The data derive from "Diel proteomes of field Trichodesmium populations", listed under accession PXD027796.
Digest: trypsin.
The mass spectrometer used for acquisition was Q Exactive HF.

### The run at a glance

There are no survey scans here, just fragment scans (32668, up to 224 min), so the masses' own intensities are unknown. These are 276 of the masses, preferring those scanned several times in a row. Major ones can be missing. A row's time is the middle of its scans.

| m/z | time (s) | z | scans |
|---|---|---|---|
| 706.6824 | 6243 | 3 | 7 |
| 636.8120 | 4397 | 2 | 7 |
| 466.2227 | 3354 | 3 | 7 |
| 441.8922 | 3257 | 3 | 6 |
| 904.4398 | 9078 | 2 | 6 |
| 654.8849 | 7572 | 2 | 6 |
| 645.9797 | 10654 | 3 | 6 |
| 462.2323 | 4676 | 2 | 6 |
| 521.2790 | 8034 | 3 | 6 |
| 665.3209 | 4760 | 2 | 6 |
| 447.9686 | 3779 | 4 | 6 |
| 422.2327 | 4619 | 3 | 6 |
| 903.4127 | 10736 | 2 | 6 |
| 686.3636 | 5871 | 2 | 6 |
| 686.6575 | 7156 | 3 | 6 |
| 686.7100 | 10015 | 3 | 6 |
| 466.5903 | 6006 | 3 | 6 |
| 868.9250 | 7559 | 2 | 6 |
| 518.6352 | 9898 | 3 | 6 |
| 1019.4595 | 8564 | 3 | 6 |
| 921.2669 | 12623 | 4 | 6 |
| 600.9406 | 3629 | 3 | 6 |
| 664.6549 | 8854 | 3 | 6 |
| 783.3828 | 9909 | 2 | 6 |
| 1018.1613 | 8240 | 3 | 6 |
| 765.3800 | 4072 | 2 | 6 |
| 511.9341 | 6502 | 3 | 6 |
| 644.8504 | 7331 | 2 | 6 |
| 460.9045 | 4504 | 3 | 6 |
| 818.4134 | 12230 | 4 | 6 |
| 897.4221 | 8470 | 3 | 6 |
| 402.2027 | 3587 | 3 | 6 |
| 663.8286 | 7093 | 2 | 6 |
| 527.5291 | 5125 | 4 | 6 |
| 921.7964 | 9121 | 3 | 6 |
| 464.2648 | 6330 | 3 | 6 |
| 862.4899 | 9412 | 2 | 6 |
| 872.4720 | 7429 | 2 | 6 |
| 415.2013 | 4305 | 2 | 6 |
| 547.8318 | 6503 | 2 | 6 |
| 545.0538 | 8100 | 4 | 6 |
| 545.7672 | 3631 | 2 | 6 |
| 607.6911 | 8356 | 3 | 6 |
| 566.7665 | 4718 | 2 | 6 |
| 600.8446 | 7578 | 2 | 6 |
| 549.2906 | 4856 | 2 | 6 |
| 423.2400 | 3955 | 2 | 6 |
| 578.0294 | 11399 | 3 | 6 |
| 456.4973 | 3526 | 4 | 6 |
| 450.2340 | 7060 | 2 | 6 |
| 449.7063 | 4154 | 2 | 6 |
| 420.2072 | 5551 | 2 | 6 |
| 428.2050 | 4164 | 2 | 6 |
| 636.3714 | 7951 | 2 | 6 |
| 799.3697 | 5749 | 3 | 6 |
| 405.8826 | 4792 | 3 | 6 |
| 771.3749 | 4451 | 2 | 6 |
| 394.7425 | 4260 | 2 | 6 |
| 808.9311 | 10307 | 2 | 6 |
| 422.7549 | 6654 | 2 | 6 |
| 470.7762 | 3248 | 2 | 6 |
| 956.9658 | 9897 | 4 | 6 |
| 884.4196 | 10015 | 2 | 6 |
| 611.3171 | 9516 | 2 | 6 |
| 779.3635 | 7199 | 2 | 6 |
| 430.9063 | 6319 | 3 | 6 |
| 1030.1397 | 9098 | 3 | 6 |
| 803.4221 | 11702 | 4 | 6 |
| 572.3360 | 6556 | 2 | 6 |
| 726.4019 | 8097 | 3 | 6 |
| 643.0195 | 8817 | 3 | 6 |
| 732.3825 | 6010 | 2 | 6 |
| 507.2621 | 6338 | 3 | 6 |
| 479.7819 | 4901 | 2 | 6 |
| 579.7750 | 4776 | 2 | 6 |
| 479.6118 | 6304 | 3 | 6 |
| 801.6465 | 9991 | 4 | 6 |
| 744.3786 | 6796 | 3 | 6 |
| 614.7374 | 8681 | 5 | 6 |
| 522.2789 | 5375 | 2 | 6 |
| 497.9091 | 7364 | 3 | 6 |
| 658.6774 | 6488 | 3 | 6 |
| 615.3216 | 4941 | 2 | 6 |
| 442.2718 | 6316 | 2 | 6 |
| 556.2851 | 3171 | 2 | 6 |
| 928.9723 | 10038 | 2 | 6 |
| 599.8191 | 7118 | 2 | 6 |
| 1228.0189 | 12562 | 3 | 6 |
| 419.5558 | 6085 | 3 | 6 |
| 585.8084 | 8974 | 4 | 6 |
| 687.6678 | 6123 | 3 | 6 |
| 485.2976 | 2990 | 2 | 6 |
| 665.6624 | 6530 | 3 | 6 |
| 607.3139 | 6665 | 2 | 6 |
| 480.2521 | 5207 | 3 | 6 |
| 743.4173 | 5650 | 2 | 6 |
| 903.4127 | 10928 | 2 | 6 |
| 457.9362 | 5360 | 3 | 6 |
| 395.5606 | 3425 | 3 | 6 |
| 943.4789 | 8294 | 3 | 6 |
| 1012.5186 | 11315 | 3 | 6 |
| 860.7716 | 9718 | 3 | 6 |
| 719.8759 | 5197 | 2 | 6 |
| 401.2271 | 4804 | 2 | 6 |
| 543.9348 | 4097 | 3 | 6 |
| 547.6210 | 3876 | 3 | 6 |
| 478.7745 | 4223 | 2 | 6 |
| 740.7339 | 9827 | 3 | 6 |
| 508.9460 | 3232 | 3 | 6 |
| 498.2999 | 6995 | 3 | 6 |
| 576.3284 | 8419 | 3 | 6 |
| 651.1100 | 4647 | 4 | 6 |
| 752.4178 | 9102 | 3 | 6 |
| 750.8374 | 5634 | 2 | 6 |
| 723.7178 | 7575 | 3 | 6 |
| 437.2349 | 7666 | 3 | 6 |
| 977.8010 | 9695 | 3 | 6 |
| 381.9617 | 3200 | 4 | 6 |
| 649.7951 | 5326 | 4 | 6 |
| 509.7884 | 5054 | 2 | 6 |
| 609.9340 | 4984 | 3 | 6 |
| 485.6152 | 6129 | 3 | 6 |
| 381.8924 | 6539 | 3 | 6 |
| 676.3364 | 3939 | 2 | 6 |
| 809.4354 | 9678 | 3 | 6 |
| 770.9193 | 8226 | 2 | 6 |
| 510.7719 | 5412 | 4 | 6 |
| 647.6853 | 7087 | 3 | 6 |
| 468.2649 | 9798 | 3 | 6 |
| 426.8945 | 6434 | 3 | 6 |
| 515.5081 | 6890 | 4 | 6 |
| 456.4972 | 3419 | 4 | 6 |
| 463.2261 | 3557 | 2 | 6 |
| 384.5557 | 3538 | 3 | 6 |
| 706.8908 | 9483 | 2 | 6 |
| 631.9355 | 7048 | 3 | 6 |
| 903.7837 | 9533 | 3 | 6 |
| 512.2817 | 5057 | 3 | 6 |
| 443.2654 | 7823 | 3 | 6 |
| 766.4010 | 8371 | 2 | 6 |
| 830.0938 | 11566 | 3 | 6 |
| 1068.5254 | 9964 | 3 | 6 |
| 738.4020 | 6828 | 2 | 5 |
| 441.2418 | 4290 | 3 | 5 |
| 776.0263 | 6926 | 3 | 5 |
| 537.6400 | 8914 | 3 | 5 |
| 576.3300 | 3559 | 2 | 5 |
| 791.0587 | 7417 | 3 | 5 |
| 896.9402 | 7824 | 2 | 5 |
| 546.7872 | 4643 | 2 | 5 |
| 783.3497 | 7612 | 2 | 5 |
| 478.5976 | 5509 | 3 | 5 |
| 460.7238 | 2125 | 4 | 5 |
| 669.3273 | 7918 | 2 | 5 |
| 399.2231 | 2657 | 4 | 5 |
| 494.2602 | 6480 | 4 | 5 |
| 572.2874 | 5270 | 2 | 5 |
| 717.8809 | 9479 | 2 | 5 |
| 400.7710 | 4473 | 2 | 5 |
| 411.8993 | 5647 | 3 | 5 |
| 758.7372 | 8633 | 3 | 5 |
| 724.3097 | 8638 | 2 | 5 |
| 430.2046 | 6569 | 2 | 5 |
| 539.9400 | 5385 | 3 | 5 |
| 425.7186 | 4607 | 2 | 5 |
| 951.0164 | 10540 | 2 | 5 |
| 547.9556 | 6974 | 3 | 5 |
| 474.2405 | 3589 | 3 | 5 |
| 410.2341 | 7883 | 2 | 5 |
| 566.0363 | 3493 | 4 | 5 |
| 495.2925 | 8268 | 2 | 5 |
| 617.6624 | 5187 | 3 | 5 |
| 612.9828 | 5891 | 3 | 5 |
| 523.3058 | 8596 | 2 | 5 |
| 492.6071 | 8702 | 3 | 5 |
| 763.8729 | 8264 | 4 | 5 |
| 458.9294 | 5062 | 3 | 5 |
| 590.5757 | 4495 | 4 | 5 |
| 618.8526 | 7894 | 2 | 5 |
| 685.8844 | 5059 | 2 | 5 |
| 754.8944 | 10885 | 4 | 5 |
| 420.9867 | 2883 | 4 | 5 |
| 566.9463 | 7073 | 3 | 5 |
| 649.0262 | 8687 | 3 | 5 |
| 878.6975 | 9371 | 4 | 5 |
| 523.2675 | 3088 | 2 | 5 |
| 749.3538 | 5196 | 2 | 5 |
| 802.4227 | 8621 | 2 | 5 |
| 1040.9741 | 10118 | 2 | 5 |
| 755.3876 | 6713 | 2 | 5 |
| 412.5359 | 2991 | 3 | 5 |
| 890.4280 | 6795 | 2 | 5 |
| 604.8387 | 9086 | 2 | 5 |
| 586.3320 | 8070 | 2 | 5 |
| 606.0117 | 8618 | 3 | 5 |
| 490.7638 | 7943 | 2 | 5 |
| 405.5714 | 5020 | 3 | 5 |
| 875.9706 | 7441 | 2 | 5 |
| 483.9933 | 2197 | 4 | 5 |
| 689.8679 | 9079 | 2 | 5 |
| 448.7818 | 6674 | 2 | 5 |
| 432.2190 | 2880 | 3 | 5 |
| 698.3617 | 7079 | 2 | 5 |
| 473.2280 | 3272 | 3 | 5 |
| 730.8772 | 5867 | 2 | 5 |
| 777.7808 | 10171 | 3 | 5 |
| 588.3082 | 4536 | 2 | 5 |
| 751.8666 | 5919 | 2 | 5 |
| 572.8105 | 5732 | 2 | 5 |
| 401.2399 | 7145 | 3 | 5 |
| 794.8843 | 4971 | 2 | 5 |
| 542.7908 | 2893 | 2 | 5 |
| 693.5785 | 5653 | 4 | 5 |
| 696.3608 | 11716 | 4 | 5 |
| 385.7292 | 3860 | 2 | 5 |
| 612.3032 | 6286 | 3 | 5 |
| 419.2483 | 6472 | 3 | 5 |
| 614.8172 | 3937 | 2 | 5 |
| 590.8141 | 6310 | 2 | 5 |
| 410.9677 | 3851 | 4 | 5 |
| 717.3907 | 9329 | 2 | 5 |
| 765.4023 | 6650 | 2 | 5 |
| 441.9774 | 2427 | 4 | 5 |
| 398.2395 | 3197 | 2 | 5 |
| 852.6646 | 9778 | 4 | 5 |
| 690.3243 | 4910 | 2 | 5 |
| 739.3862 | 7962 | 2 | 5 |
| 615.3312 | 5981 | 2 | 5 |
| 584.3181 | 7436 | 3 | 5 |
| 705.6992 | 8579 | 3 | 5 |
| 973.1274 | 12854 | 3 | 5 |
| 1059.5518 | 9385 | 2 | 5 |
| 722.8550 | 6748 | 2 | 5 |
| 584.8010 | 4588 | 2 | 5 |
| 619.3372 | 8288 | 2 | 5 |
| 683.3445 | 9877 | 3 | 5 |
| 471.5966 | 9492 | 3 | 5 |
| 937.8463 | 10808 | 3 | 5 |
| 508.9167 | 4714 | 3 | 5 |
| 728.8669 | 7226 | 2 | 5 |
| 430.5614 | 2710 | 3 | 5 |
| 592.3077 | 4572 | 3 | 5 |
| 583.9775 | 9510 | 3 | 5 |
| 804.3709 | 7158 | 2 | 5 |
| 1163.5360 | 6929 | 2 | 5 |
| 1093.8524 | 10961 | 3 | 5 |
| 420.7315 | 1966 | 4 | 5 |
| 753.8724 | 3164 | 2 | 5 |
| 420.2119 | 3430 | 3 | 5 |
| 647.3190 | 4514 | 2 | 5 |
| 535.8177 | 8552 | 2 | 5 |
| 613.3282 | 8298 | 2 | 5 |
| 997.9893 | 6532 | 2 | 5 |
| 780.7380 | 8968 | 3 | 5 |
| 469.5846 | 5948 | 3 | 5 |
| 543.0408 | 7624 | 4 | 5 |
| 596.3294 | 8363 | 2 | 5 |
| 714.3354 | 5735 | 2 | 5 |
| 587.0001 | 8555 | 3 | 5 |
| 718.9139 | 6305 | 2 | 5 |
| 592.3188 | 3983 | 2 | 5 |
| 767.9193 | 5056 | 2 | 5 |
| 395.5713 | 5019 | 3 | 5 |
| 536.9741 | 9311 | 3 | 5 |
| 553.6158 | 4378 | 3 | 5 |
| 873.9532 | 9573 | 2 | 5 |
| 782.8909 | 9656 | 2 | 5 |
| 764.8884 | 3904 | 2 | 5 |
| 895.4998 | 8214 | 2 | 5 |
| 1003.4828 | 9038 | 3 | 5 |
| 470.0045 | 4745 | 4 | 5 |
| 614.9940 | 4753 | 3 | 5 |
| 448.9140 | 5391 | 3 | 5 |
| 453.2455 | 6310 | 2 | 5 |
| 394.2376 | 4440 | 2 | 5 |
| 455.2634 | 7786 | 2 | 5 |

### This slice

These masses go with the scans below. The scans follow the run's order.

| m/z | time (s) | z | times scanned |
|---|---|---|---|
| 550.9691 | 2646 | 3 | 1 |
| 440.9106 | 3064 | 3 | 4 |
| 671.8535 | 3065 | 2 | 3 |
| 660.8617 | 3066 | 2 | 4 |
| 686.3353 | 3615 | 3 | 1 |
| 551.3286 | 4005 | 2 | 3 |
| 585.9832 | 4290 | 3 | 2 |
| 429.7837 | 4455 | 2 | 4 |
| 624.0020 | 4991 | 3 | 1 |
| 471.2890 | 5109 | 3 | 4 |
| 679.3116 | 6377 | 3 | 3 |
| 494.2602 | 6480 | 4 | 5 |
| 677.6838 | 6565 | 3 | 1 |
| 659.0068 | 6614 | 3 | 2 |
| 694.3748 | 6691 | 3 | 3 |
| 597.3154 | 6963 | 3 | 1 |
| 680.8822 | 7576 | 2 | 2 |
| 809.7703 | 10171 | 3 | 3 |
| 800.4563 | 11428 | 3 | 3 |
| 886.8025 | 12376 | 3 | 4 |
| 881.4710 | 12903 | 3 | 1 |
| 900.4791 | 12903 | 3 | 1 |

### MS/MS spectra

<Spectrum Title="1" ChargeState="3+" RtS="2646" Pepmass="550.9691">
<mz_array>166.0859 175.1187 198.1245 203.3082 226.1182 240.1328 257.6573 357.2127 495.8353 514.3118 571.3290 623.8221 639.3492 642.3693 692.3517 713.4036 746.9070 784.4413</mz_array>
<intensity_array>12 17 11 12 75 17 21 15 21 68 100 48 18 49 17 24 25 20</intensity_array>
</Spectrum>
Likeliest peptide: EKPQVGEVAAAGPGK(+57.02)R
Confidence in the match: about even, 40%
Annotated peaks: y1 175.1187; PQ-CO internal 198.1245; PQ internal 226.1182; b2-H2O 240.1328; y4(2+) 257.6573; y7(2+) 357.2127; y4 514.3118; y5 571.3290; b6 639.3492; y6 642.3693; y7 713.4036; y8 784.4413

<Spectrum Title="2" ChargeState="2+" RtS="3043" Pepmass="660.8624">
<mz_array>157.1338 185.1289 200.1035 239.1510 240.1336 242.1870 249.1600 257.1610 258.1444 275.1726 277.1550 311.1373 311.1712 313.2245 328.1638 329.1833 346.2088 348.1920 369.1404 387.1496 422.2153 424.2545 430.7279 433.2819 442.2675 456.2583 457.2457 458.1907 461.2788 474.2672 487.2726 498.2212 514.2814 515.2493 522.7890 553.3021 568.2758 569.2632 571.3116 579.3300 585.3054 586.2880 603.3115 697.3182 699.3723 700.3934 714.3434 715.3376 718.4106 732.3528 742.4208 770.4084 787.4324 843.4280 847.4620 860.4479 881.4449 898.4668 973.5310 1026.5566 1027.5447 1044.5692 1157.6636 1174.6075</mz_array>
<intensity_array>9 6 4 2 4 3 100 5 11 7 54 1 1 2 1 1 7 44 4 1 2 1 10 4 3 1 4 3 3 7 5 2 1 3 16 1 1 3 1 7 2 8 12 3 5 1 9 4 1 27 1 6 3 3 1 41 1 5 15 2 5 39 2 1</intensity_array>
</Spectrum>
Likeliest peptide: YIAIKEEQAQK
Confidence in the match: almost certain, 99%
Annotated peaks: IA-CO internal 157.1338; IA internal 185.1289; QA internal 200.1035; IK internal 242.1870; a2 249.1600; y2-H2O 257.1610; y2-NH3 258.1444; y2 275.1726; b2 277.1550; AIK internal 313.2245; QAQ internal 328.1638; y3-NH3 329.1833; y3 346.2088; b3 348.1920; EEQ-H2O internal 369.1404; EEQ internal 387.1496; y7-NH3(2+) 422.2153; y7(2+) 430.7279; a4 433.2819; AIKE internal 442.2675; y4-H2O 456.2583; y4-NH3 457.2457; EEQA internal 458.1907; b4 461.2788; y4 474.2672; y8(2+) 487.2726; KEEQ internal 515.2493; y9(2+) 522.7890; y10(2+) 579.3300; y5-H2O 585.3054; y5-NH3 586.2880; y5 603.3115; y6-H2O 714.3434; b6 718.4106; y6 732.3528; y7-NH3 843.4280; b7 847.4620; y7 860.4479; y8 973.5310; y9-H2O 1026.5566; y9-NH3 1027.5447; y9 1044.5692; y10 1157.6636; b10 1174.6075

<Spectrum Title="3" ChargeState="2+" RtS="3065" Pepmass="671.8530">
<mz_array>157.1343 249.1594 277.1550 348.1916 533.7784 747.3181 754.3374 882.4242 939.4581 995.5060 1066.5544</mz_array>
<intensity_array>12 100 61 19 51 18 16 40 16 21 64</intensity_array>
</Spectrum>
Likeliest peptide: YIAIKEEQAQK, carrying a sodium ion in place of a proton (+21.982 Da) at an undetermined site
Confidence in the match: about even, 40%
Annotated peaks: a2 249.1594; b2 277.1550; b3 348.1916; y9(2+) 533.7784; y6 754.3374; y7 882.4242; y8 995.5060; y9 1066.5544

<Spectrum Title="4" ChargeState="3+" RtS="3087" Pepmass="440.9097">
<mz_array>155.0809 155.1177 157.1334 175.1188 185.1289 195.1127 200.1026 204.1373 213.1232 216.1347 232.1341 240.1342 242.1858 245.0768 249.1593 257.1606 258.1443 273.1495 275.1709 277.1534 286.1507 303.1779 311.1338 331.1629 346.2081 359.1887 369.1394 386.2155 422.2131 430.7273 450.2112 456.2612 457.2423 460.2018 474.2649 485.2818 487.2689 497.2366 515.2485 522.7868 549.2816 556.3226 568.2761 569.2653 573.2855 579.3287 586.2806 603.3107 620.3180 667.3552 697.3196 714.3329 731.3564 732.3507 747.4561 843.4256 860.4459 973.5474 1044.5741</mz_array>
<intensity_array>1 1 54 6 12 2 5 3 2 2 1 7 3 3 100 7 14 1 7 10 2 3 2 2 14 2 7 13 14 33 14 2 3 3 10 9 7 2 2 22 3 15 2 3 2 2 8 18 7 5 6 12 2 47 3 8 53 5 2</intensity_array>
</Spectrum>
The same neutral mass as scan 2, at another charge. Recurring here: that scan's y5, y6, y7, y7(2+), y8(2+), y9, y9(2+) and y10(2+).
Likeliest peptide: YIAIKEEQAQK
Confidence in the match: almost certain, 99%
Annotated peaks: IA-CO internal 157.1334; IA internal 185.1289; QA internal 200.1026; IK internal 242.1858; a2 249.1593; y2-H2O 257.1606; y2-NH3 258.1443; y2 275.1709; b2 277.1534; y3 346.2081; y7-NH3(2+) 422.2131; y7(2+) 430.7273; y4-NH3 457.2423; y4 474.2649; y8(2+) 487.2689; KEEQ internal 515.2485; y9(2+) 522.7868; y10(2+) 579.3287; y5-NH3 586.2806; y5 603.3107; y6 732.3507; y7-NH3 843.4256; y7 860.4459; y9 1044.5741

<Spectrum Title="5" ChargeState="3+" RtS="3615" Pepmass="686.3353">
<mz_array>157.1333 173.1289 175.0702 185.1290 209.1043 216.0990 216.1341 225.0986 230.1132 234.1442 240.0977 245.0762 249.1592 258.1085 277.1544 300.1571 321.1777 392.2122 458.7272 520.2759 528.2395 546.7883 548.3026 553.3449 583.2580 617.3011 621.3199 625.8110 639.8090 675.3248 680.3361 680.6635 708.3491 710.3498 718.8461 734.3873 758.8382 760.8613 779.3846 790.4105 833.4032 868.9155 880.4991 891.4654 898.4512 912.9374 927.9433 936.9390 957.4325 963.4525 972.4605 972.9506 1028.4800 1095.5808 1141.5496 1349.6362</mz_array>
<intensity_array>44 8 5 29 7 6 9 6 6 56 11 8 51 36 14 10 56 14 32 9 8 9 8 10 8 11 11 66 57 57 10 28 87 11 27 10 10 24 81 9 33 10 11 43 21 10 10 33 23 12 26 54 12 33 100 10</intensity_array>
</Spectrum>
Likeliest peptide: unidentified

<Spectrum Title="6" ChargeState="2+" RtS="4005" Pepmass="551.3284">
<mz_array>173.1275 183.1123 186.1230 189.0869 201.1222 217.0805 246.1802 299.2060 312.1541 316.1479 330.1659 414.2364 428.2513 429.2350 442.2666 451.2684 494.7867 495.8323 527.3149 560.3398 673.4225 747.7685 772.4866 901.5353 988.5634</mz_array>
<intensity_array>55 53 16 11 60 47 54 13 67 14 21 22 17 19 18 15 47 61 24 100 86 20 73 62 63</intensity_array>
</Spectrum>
Likeliest peptide: LSEVLGKEVK
Confidence in the match: almost certain, 99%
Annotated peaks: a2 173.1275; b2-H2O 183.1123; GK internal 186.1230; SE-CO internal 189.0869; b2 201.1222; SE internal 217.0805; y2 246.1802; LGK internal 299.2060; b3-H2O 312.1541; SEV internal 316.1479; b3 330.1659; GKEV internal 414.2364; LGKE internal 428.2513; b4 429.2350; y8-H2O(2+) 442.2666; y8(2+) 451.2684; y9(2+) 494.7867; y5 560.3398; y6 673.4225; y7 772.4866; y8 901.5353; y9 988.5634

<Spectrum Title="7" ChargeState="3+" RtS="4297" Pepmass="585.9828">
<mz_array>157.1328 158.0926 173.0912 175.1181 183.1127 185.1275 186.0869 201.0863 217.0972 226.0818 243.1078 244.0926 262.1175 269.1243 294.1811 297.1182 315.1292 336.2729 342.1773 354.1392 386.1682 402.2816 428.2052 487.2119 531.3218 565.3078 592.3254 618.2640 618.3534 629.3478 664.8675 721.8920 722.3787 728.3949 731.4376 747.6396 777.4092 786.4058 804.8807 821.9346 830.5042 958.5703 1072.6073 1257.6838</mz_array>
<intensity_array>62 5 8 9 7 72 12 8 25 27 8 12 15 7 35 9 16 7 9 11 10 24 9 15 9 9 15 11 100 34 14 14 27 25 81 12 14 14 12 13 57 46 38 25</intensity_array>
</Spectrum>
Likeliest peptide: IAENAGQNGAVISERVK
Confidence in the match: almost certain, 99%
Annotated peaks: a2 157.1328; NA-CO internal 158.0926; AE-CO internal 173.0912; b2 185.1275; NA internal 186.0869; AE internal 201.0863; EN-H2O internal 226.0818; QN internal 243.1078; EN internal 244.0926; AEN-H2O internal 297.1182; AEN internal 315.1292; NGAV internal 342.1773; AENA internal 386.1682; y3 402.2816; y4 531.3218; y11-NH3(2+) 592.3254; y5 618.3534; y12(2+) 629.3478; y13(2+) 664.8675; y14(2+) 721.8920; y6 731.4376; y15-H2O(2+) 777.4092; y15(2+) 786.4058; y16(2+) 821.9346; y7 830.5042; y9 958.5703; y10 1072.6073; y12 1257.6838

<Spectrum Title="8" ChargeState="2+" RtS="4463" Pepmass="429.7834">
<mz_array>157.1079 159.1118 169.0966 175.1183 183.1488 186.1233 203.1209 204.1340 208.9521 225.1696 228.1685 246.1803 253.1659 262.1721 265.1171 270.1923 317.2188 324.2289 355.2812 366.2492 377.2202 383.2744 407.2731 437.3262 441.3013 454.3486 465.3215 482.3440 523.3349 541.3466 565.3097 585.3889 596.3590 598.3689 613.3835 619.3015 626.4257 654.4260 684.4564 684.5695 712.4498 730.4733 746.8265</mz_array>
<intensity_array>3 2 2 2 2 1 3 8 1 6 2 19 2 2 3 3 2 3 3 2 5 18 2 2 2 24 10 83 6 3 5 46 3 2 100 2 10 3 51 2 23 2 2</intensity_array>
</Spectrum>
Likeliest peptide: RILVMVK
Confidence in the match: highly likely, 95%
Annotated peaks: y2-H2O 228.1685; y2 246.1803; b2-NH3 253.1659; b2 270.1923; a3 355.2812; b3-NH3 366.2492; y3 377.2202; b3 383.2744; a4 454.3486; b4-NH3 465.3215; b4 482.3440; a5 585.3889; b5-NH3 596.3590; b5 613.3835; a6 684.4564; b6 712.4498

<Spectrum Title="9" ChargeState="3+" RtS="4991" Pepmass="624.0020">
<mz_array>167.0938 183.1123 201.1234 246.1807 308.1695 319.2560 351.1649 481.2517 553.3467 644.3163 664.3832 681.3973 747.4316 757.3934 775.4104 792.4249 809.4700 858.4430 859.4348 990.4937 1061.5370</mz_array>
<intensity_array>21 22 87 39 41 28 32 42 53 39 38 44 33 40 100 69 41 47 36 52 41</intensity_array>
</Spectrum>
Likeliest peptide: EVNRYLTNAQQGHLVK
Confidence in the match: highly likely, 90%
Annotated peaks: a2 201.1234; y2 246.1807; GHL internal 308.1695; b4-H2O 481.2517; y5 553.3467; b5-H2O 644.3163; y6-NH3 664.3832; y6 681.3973; b6-H2O 757.3934; b6 775.4104; y7-NH3 792.4249; y7 809.4700; b7-H2O 858.4430; b7-NH3 859.4348; b8 990.4937; b9 1061.5370

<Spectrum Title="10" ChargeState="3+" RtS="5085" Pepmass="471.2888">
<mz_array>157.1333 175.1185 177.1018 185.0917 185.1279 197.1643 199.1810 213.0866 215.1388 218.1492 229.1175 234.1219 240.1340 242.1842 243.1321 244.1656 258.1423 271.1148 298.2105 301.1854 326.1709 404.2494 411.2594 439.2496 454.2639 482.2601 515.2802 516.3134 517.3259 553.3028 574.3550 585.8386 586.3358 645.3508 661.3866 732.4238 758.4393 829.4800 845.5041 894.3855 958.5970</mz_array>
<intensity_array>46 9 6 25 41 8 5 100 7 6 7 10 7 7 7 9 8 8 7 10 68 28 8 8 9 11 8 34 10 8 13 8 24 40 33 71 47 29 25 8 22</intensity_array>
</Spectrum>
Likeliest peptide: LKPDLIASGIKEK
Confidence in the match: almost certain, 99%
Annotated peaks: b2 242.1842; y2-H2O 258.1423; LIA internal 298.2105; PDL internal 326.1709; y3 404.2494; b4 454.2639; y5 574.3550; y11(2+) 585.8386; y6 661.3866; y7 732.4238; y8 845.5041; y9 958.5970

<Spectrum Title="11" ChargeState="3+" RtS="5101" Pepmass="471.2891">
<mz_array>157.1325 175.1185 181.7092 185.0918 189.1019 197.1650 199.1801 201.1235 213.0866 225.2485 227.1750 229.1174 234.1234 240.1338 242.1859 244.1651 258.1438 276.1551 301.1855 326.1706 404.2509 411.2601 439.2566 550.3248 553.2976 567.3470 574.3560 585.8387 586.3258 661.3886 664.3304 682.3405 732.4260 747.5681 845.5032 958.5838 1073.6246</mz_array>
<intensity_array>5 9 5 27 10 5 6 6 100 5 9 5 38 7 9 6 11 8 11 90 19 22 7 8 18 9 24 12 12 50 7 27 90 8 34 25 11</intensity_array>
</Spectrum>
Same precursor as scan 10 and at about the same time. Recurring here: that scan's b2, y3, y5, y6, y7, y8, y9 and y11(2+).
Likeliest peptide: LKPDLIASGIKEK
Confidence in the match: almost certain, 99%
Annotated peaks: PD-CO internal 185.0918; LI-CO internal 199.1801; DL-CO internal 201.1235; PD internal 213.0866; LI internal 227.1750; DL internal 229.1174; b2 242.1859; y2-H2O 258.1438; y2 276.1551; PDL internal 326.1706; y3 404.2509; b9-H2O(2+) 439.2566; b5-NH3 550.3248; b5 567.3470; y5 574.3560; y11(2+) 585.8387; y6 661.3886; y7 732.4260; y8 845.5032; y9 958.5838; y10 1073.6246

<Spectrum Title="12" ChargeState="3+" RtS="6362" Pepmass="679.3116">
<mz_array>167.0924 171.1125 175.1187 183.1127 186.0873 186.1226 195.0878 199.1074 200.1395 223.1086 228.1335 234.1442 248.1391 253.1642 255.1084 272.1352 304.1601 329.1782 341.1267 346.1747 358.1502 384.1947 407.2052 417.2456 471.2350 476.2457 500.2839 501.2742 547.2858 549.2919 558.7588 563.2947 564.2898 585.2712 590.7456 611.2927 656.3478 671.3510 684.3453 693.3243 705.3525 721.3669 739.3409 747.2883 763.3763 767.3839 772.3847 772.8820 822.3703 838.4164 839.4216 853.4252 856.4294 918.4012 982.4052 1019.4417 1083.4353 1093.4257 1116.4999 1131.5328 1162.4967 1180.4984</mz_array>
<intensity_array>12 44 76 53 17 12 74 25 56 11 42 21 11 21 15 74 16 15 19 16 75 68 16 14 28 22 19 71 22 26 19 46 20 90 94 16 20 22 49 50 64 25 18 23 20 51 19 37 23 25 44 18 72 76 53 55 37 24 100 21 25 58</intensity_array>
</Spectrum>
Likeliest peptide: GHYLNVTAPTC(+57.02)EEM(+15.99)LER
Confidence in the match: almost certain, 99%
Annotated peaks: a2 167.0924; PT-CO internal 171.1125; y1 175.1187; b2 195.0878; PT internal 199.1074; LN-CO internal 200.1395; LN internal 228.1335; y2 304.1601; b3 358.1502; b7-H2O(2+) 384.1947; y3 417.2456; b4 471.2350; y4-CH4SO 500.2839; b5 585.2712; y9(2+) 590.7456; a6 656.3478; b6 684.3453; y5 693.3243; b7-H2O 767.3839; y6 822.3703; b8-H2O 838.4164; b8 856.4294; y7-CH4SO 918.4012; y7 982.4052; y8-CH4SO 1019.4417; y8 1083.4353; y9-CH4SO 1116.4999; y9-H2O 1162.4967; y9 1180.4984

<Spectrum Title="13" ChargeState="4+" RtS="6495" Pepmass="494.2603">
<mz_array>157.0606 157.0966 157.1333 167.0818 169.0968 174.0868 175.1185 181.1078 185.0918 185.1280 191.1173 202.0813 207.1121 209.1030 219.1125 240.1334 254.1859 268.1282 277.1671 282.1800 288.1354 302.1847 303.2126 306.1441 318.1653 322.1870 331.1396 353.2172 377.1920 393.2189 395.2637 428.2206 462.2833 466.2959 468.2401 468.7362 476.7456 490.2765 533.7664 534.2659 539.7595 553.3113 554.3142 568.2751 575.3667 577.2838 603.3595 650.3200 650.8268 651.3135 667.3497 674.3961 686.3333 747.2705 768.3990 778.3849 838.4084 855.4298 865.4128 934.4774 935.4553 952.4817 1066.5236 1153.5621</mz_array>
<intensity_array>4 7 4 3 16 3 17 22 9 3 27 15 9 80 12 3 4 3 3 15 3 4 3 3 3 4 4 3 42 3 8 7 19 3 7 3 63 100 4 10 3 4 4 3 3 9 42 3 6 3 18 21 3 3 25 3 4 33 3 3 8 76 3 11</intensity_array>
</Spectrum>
Likeliest peptide: HAPAILAFSNPSTNSYKR
Confidence in the match: almost certain, 99%
Annotated peaks: PS-CO internal 157.0966; AI-CO internal 157.1333; PS-H2O internal 167.0818; AP internal 169.0968; SN-CO internal 174.0868; y1 175.1185; a2 181.1078; PS internal 185.0918; AI internal 185.1280; AF-CO internal 191.1173; SN internal 202.0813; b2 209.1030; AF internal 219.1125; APA internal 240.1334; PAI internal 282.1800; AFS-H2O internal 288.1354; b6(2+) 302.1847; y2 303.2126; AFS internal 306.1441; y8(3+) 318.1653; APAI internal 353.2172; b4 377.1920; PAIL internal 395.2637; y7(2+) 428.2206; a5 462.2833; y8(2+) 476.7456; b5 490.2765; y9(2+) 533.7664; y4 553.3113; y10-H2O(2+) 568.2751; a6 575.3667; y10(2+) 577.2838; b6 603.3595; y5-NH3 650.3200; y5 667.3497; b7 674.3961; y12(2+) 686.3333; y6 768.3990; y7-NH3 838.4084; y7 855.4298; y8-H2O 934.4774; y8-NH3 935.4553; y8 952.4817; y9 1066.5236; y10 1153.5621

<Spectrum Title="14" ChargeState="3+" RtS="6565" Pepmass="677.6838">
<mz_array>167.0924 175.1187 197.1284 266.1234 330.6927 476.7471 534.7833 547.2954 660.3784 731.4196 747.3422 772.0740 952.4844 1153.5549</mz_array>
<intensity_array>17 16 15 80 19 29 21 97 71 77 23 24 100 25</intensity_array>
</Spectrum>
Likeliest peptide: (+57.02)-HAPAILAFSNPSTNSYKR
Confidence in the match: less likely, 25%
Other candidates: H(+57.02)APAILAFSNPSTNSYKR (less likely, 10%)
These differ only in where the modification sits.
Annotated peaks (top candidate): a1 167.0924; y1 175.1187; b2 266.1234; b6(2+) 330.6927; y8(2+) 476.7471; b5 547.2954; b6 660.3784; b7 731.4196; y8 952.4844; y10 1153.5549

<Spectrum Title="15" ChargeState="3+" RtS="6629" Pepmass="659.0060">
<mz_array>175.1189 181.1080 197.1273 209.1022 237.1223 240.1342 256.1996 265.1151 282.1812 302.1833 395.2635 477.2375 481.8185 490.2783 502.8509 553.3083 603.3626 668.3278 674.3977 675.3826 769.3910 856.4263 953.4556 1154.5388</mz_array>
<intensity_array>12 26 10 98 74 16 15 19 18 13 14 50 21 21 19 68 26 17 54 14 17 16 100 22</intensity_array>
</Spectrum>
Against scan 13, this peptide measures about 0.98 Da heavier. Recurring here: that scan's b2, b5, b6, b6(2+), b7, y1 and y4. Shifted by that mass, divided by the ion's charge: scan 13's y5 to 668.3278, y6 to 769.3910, y7 to 856.4263, y8 to 953.4556, y8(2+) to 477.2375.
Likeliest peptide: HAPAILAFSNPSTN(+0.98)SYKR
Confidence in the match: almost certain, 98%
Annotated peaks: y1 175.1189; a2 181.1080; b2 209.1022; APA internal 240.1342; PAI internal 282.1812; b6(2+) 302.1833; PAIL internal 395.2635; y8(2+) 477.2375; b5 490.2783; y4 553.3083; b6 603.3626; y5 668.3278; b7 674.3977; y6 769.3910; y7 856.4263; y8 953.4556; y10 1154.5388

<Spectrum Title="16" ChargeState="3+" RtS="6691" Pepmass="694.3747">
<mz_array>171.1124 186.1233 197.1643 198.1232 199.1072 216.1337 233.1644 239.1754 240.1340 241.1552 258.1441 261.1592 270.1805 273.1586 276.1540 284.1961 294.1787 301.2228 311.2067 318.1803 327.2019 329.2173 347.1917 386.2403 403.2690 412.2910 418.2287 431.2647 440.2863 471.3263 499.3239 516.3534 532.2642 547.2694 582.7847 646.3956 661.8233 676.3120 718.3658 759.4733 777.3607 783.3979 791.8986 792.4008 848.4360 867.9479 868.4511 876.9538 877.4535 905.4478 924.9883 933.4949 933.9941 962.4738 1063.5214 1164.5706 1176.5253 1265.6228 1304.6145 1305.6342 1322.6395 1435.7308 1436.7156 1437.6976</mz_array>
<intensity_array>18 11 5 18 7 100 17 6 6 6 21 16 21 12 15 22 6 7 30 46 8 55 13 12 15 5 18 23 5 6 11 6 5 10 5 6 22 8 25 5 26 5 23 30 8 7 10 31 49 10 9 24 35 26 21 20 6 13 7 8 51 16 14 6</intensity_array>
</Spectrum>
Likeliest peptide: none found

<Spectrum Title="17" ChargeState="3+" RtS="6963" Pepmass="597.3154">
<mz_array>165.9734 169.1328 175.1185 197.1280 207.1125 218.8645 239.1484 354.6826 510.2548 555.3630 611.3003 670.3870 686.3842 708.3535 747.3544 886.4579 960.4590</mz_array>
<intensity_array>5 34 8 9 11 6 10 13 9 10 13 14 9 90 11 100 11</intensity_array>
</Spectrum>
Likeliest peptide: VRVTVDTDPVPTSFEK
Confidence in the match: highly likely, 90%
Annotated peaks: PV-CO internal 169.1328; PV internal 197.1280; b2-NH3 239.1484; y6(2+) 354.6826; y4 510.2548; b5 555.3630; y5 611.3003; b6 670.3870; y6 708.3535; b8 886.4579

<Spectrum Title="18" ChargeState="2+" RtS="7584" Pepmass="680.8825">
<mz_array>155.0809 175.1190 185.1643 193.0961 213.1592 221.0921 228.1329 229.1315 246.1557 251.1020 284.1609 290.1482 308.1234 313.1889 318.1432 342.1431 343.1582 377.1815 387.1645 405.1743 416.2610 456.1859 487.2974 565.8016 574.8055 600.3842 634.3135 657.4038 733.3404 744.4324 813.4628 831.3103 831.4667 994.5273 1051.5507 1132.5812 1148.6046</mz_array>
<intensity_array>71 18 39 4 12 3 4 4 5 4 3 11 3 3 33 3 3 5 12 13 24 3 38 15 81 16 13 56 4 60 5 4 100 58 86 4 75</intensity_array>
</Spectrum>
Likeliest peptide: LVPGYSSGLAGIAR
Confidence in the match: almost certain, 99%
Annotated peaks: PG internal 155.0809; y1 175.1190; a2 185.1643; GY-CO internal 193.0961; b2 213.1592; GY internal 221.0921; y2-NH3 229.1315; y2 246.1557; YS internal 251.1020; GYS internal 308.1234; AGIA internal 313.1889; PGY internal 318.1432; PGYS internal 405.1743; y4 416.2610; y5 487.2974; y12-H2O(2+) 565.8016; y12(2+) 574.8055; y6 600.3842; y7 657.4038; y8 744.4324; y9-H2O 813.4628; y9 831.4667; y10 994.5273; y11 1051.5507; y12 1148.6046

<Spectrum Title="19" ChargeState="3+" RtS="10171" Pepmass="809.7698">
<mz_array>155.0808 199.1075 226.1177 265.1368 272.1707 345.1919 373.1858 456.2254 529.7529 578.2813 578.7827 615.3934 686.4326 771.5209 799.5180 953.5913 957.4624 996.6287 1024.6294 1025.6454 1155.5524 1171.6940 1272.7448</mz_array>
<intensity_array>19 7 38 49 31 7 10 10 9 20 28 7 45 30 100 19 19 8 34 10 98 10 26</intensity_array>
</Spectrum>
Likeliest peptide: RVVLFALPGAFTPTC(+57.02)SSTHLPR
Confidence in the match: highly likely, 90%
Annotated peaks: PG internal 155.0808; TP internal 199.1075; PGA internal 226.1177; y2 272.1707; PGAF internal 373.1858; y9(2+) 529.7529; y10(2+) 578.2813; y10(2+)+i 578.7827; b5 615.3934; b6 686.4326; a7 771.5209; b7 799.5180; b9 953.5913; y8 957.4624; a10 996.6287; b10 1024.6294; y10 1155.5524; b11 1171.6940; b12 1272.7448

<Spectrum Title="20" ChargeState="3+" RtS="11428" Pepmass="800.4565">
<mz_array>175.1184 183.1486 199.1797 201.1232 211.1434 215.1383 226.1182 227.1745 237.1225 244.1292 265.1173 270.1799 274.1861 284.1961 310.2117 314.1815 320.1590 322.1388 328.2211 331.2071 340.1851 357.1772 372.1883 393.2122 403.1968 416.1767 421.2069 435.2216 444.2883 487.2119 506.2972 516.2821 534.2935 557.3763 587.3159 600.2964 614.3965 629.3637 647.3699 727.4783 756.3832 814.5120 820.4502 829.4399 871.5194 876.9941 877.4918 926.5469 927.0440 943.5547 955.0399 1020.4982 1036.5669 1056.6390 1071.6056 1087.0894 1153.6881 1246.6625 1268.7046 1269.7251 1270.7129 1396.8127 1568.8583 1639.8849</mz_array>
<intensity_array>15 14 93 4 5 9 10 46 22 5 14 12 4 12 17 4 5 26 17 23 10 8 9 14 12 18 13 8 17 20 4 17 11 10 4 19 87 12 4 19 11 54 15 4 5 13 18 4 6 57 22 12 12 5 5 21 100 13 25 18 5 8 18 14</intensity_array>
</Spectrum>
Likeliest peptide: LITYGVLAGDKDPIESIGLIGVR
Confidence in the match: almost certain, 99%
Annotated peaks: y1 175.1184; PI-CO internal 183.1486; a2 199.1797; SI internal 201.1232; PI internal 211.1434; IT internal 215.1383; b2 227.1745; TY-CO internal 237.1225; DK internal 244.1292; TY internal 265.1173; GVL internal 270.1799; y2 274.1861; VLA internal 284.1961; b3-H2O 310.2117; y3-NH3 314.1815; YGV internal 320.1590; TYG internal 322.1388; b3 328.2211; y3 331.2071; PIE internal 340.1851; LAGD internal 357.1772; AGDK internal 372.1883; GDKD internal 416.1767; TYGV internal 421.2069; ITYG internal 435.2216; y4 444.2883; y5 557.3763; y6 614.3965; b6-H2O 629.3637; b6 647.3699; y7 727.4783; y8 814.5120; y16(2+) 820.4502; y17(2+) 876.9941; y17(2+)+i 877.4918; y9 943.5547; y19(2+) 955.0399; y20(2+) 1036.5669; y10 1056.6390; y21(2+) 1087.0894; y11 1153.6881; b12 1246.6625; y12 1268.7046; y13 1396.8127; y15 1568.8583; y16 1639.8849

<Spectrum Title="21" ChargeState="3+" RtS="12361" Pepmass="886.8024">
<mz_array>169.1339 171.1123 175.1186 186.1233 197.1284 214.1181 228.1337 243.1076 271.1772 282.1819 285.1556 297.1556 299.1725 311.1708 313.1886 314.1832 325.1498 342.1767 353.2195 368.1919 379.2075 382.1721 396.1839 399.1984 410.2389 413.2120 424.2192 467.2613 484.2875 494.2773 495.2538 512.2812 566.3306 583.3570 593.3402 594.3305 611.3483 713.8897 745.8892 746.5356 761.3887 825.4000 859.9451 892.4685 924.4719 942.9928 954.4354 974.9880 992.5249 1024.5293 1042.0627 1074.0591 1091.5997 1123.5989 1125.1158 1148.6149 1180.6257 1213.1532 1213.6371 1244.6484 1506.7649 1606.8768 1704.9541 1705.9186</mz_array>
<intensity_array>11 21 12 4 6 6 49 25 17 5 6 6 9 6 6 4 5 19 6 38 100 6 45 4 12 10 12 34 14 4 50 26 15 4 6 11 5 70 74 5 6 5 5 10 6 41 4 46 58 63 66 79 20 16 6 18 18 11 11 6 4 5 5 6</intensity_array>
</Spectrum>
Likeliest peptide: GLGANVIVTEVDPVRAIEAIM(+15.99)DGFR
Confidence in the match: about even, 50%
Other candidates: GLGANVVITEVDPVRAIEAIM(+15.99)DGFR (less likely, 35%)
Two adjacent residues could be the other way round.
Annotated peaks (top candidate): PV-CO internal 169.1339; b2 171.1123; y1 175.1186; NV-CO internal 186.1233; PV internal 197.1284; NV internal 214.1181; b3 228.1337; GAN internal 243.1076; a4 271.1772; ANV internal 285.1556; b4 299.1725; GANV internal 342.1767; y3 379.2075; b5-NH3 396.1839; b5 413.2120; a6 484.2875; b6-H2O 494.2773; b6-NH3 495.2538; b6 512.2812; y13-CH4SO(2+) 713.8897; y13(2+) 745.8892; y7-CH4SO 761.3887; y7 825.4000; y8 954.4354; y19-CH4SO(2+) 1042.0627; y19(2+) 1074.0591; y20-CH4SO(2+) 1091.5997; y20(2+) 1123.5989; y21-CH4SO(2+) 1148.6149; y21(2+) 1180.6257; y23(2+) 1244.6484; b17 1704.9541

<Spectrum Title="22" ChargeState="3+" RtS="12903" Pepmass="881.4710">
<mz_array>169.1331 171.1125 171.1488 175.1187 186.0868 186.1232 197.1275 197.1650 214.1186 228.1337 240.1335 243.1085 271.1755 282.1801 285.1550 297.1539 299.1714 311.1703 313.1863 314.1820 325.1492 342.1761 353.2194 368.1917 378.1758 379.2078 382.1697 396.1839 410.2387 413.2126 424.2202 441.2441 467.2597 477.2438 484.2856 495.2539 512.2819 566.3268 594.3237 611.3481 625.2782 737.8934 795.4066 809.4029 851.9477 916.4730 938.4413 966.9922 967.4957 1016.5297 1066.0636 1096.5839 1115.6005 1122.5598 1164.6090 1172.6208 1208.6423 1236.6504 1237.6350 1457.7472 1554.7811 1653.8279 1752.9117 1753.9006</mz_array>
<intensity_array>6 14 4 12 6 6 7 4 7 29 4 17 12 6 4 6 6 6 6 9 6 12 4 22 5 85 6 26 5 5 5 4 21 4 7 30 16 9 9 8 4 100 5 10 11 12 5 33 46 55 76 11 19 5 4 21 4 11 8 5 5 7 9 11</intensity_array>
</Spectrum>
Likeliest peptide: GLGANVIVTEVDPVRAIEAIMDGFR
Confidence in the match: about even, 55%
Other candidates: GLGANVVITEVDPVRAIEAIMDGFR (about even, 45%)
Two adjacent residues could be the other way round.
Annotated peaks (top candidate): PV-CO internal 169.1331; b2 171.1125; y1 175.1187; AN internal 186.0868; NV-CO internal 186.1232; PV internal 197.1275; NV internal 214.1186; b3 228.1337; GAN internal 243.1085; a4 271.1755; ANV internal 285.1550; b4 299.1714; GANV internal 342.1761; y3 379.2078; b5-NH3 396.1839; b5 413.2126; a6 484.2856; b6-NH3 495.2539; b6 512.2819; y5 625.2782; y13(2+) 737.8934; y14(2+) 795.4066; y7 809.4029; y8 938.4413; y19(2+) 1066.0636; y20(2+) 1115.6005; y10 1122.5598; y21(2+) 1172.6208; y23(2+) 1236.6504; y13-NH3 1457.7472

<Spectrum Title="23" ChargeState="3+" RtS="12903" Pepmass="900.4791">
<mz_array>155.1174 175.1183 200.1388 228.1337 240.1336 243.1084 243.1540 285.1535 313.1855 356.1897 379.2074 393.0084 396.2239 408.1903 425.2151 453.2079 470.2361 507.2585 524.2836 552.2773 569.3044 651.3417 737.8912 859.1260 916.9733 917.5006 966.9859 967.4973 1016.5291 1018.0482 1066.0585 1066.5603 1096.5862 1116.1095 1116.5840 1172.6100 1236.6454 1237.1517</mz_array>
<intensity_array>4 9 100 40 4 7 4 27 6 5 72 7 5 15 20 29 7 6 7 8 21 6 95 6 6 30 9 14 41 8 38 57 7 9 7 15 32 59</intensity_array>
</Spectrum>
Likeliest peptide: no reliable match

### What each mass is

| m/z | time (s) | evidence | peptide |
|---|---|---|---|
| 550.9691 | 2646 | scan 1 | EKPQVGEVAAAGPGK(+57.02)R (only a guess) |
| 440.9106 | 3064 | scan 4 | YIAIKEEQAQK |
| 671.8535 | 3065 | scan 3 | YIAIKEEQAQK with a sodium ion in place of a proton (+21.982 Da) (unlocalised) (only a guess) |
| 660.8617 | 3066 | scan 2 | YIAIKEEQAQK |
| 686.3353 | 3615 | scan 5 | unknown |
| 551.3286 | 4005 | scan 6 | LSEVLGKEVK |
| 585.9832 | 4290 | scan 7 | IAENAGQNGAVISERVK |
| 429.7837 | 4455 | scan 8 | RILVMVK |
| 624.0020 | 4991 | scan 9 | EVNRYLTNAQQGHLVK |
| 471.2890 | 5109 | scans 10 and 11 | LKPDLIASGIKEK |
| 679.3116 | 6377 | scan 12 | GHYLNVTAPTC(+57.02)EEM(+15.99)LER |
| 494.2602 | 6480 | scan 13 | HAPAILAFSNPSTNSYKR |
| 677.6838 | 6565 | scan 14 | (+57.02)-HAPAILAFSNPSTNSYKR (only a guess) |
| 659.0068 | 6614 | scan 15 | HAPAILAFSNPSTN(+0.98)SYKR |
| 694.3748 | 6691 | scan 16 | unknown |
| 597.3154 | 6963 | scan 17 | VRVTVDTDPVPTSFEK |
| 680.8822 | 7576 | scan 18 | LVPGYSSGLAGIAR |
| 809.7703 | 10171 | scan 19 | RVVLFALPGAFTPTC(+57.02)SSTHLPR |
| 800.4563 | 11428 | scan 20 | LITYGVLAGDKDPIESIGLIGVR |
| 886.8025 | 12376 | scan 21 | GLGANVIVTEVDPVRAIEAIM(+15.99)DGFR (uncertain) |
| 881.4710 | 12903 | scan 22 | GLGANVIVTEVDPVRAIEAIMDGFR (uncertain) |
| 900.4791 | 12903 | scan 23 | unknown |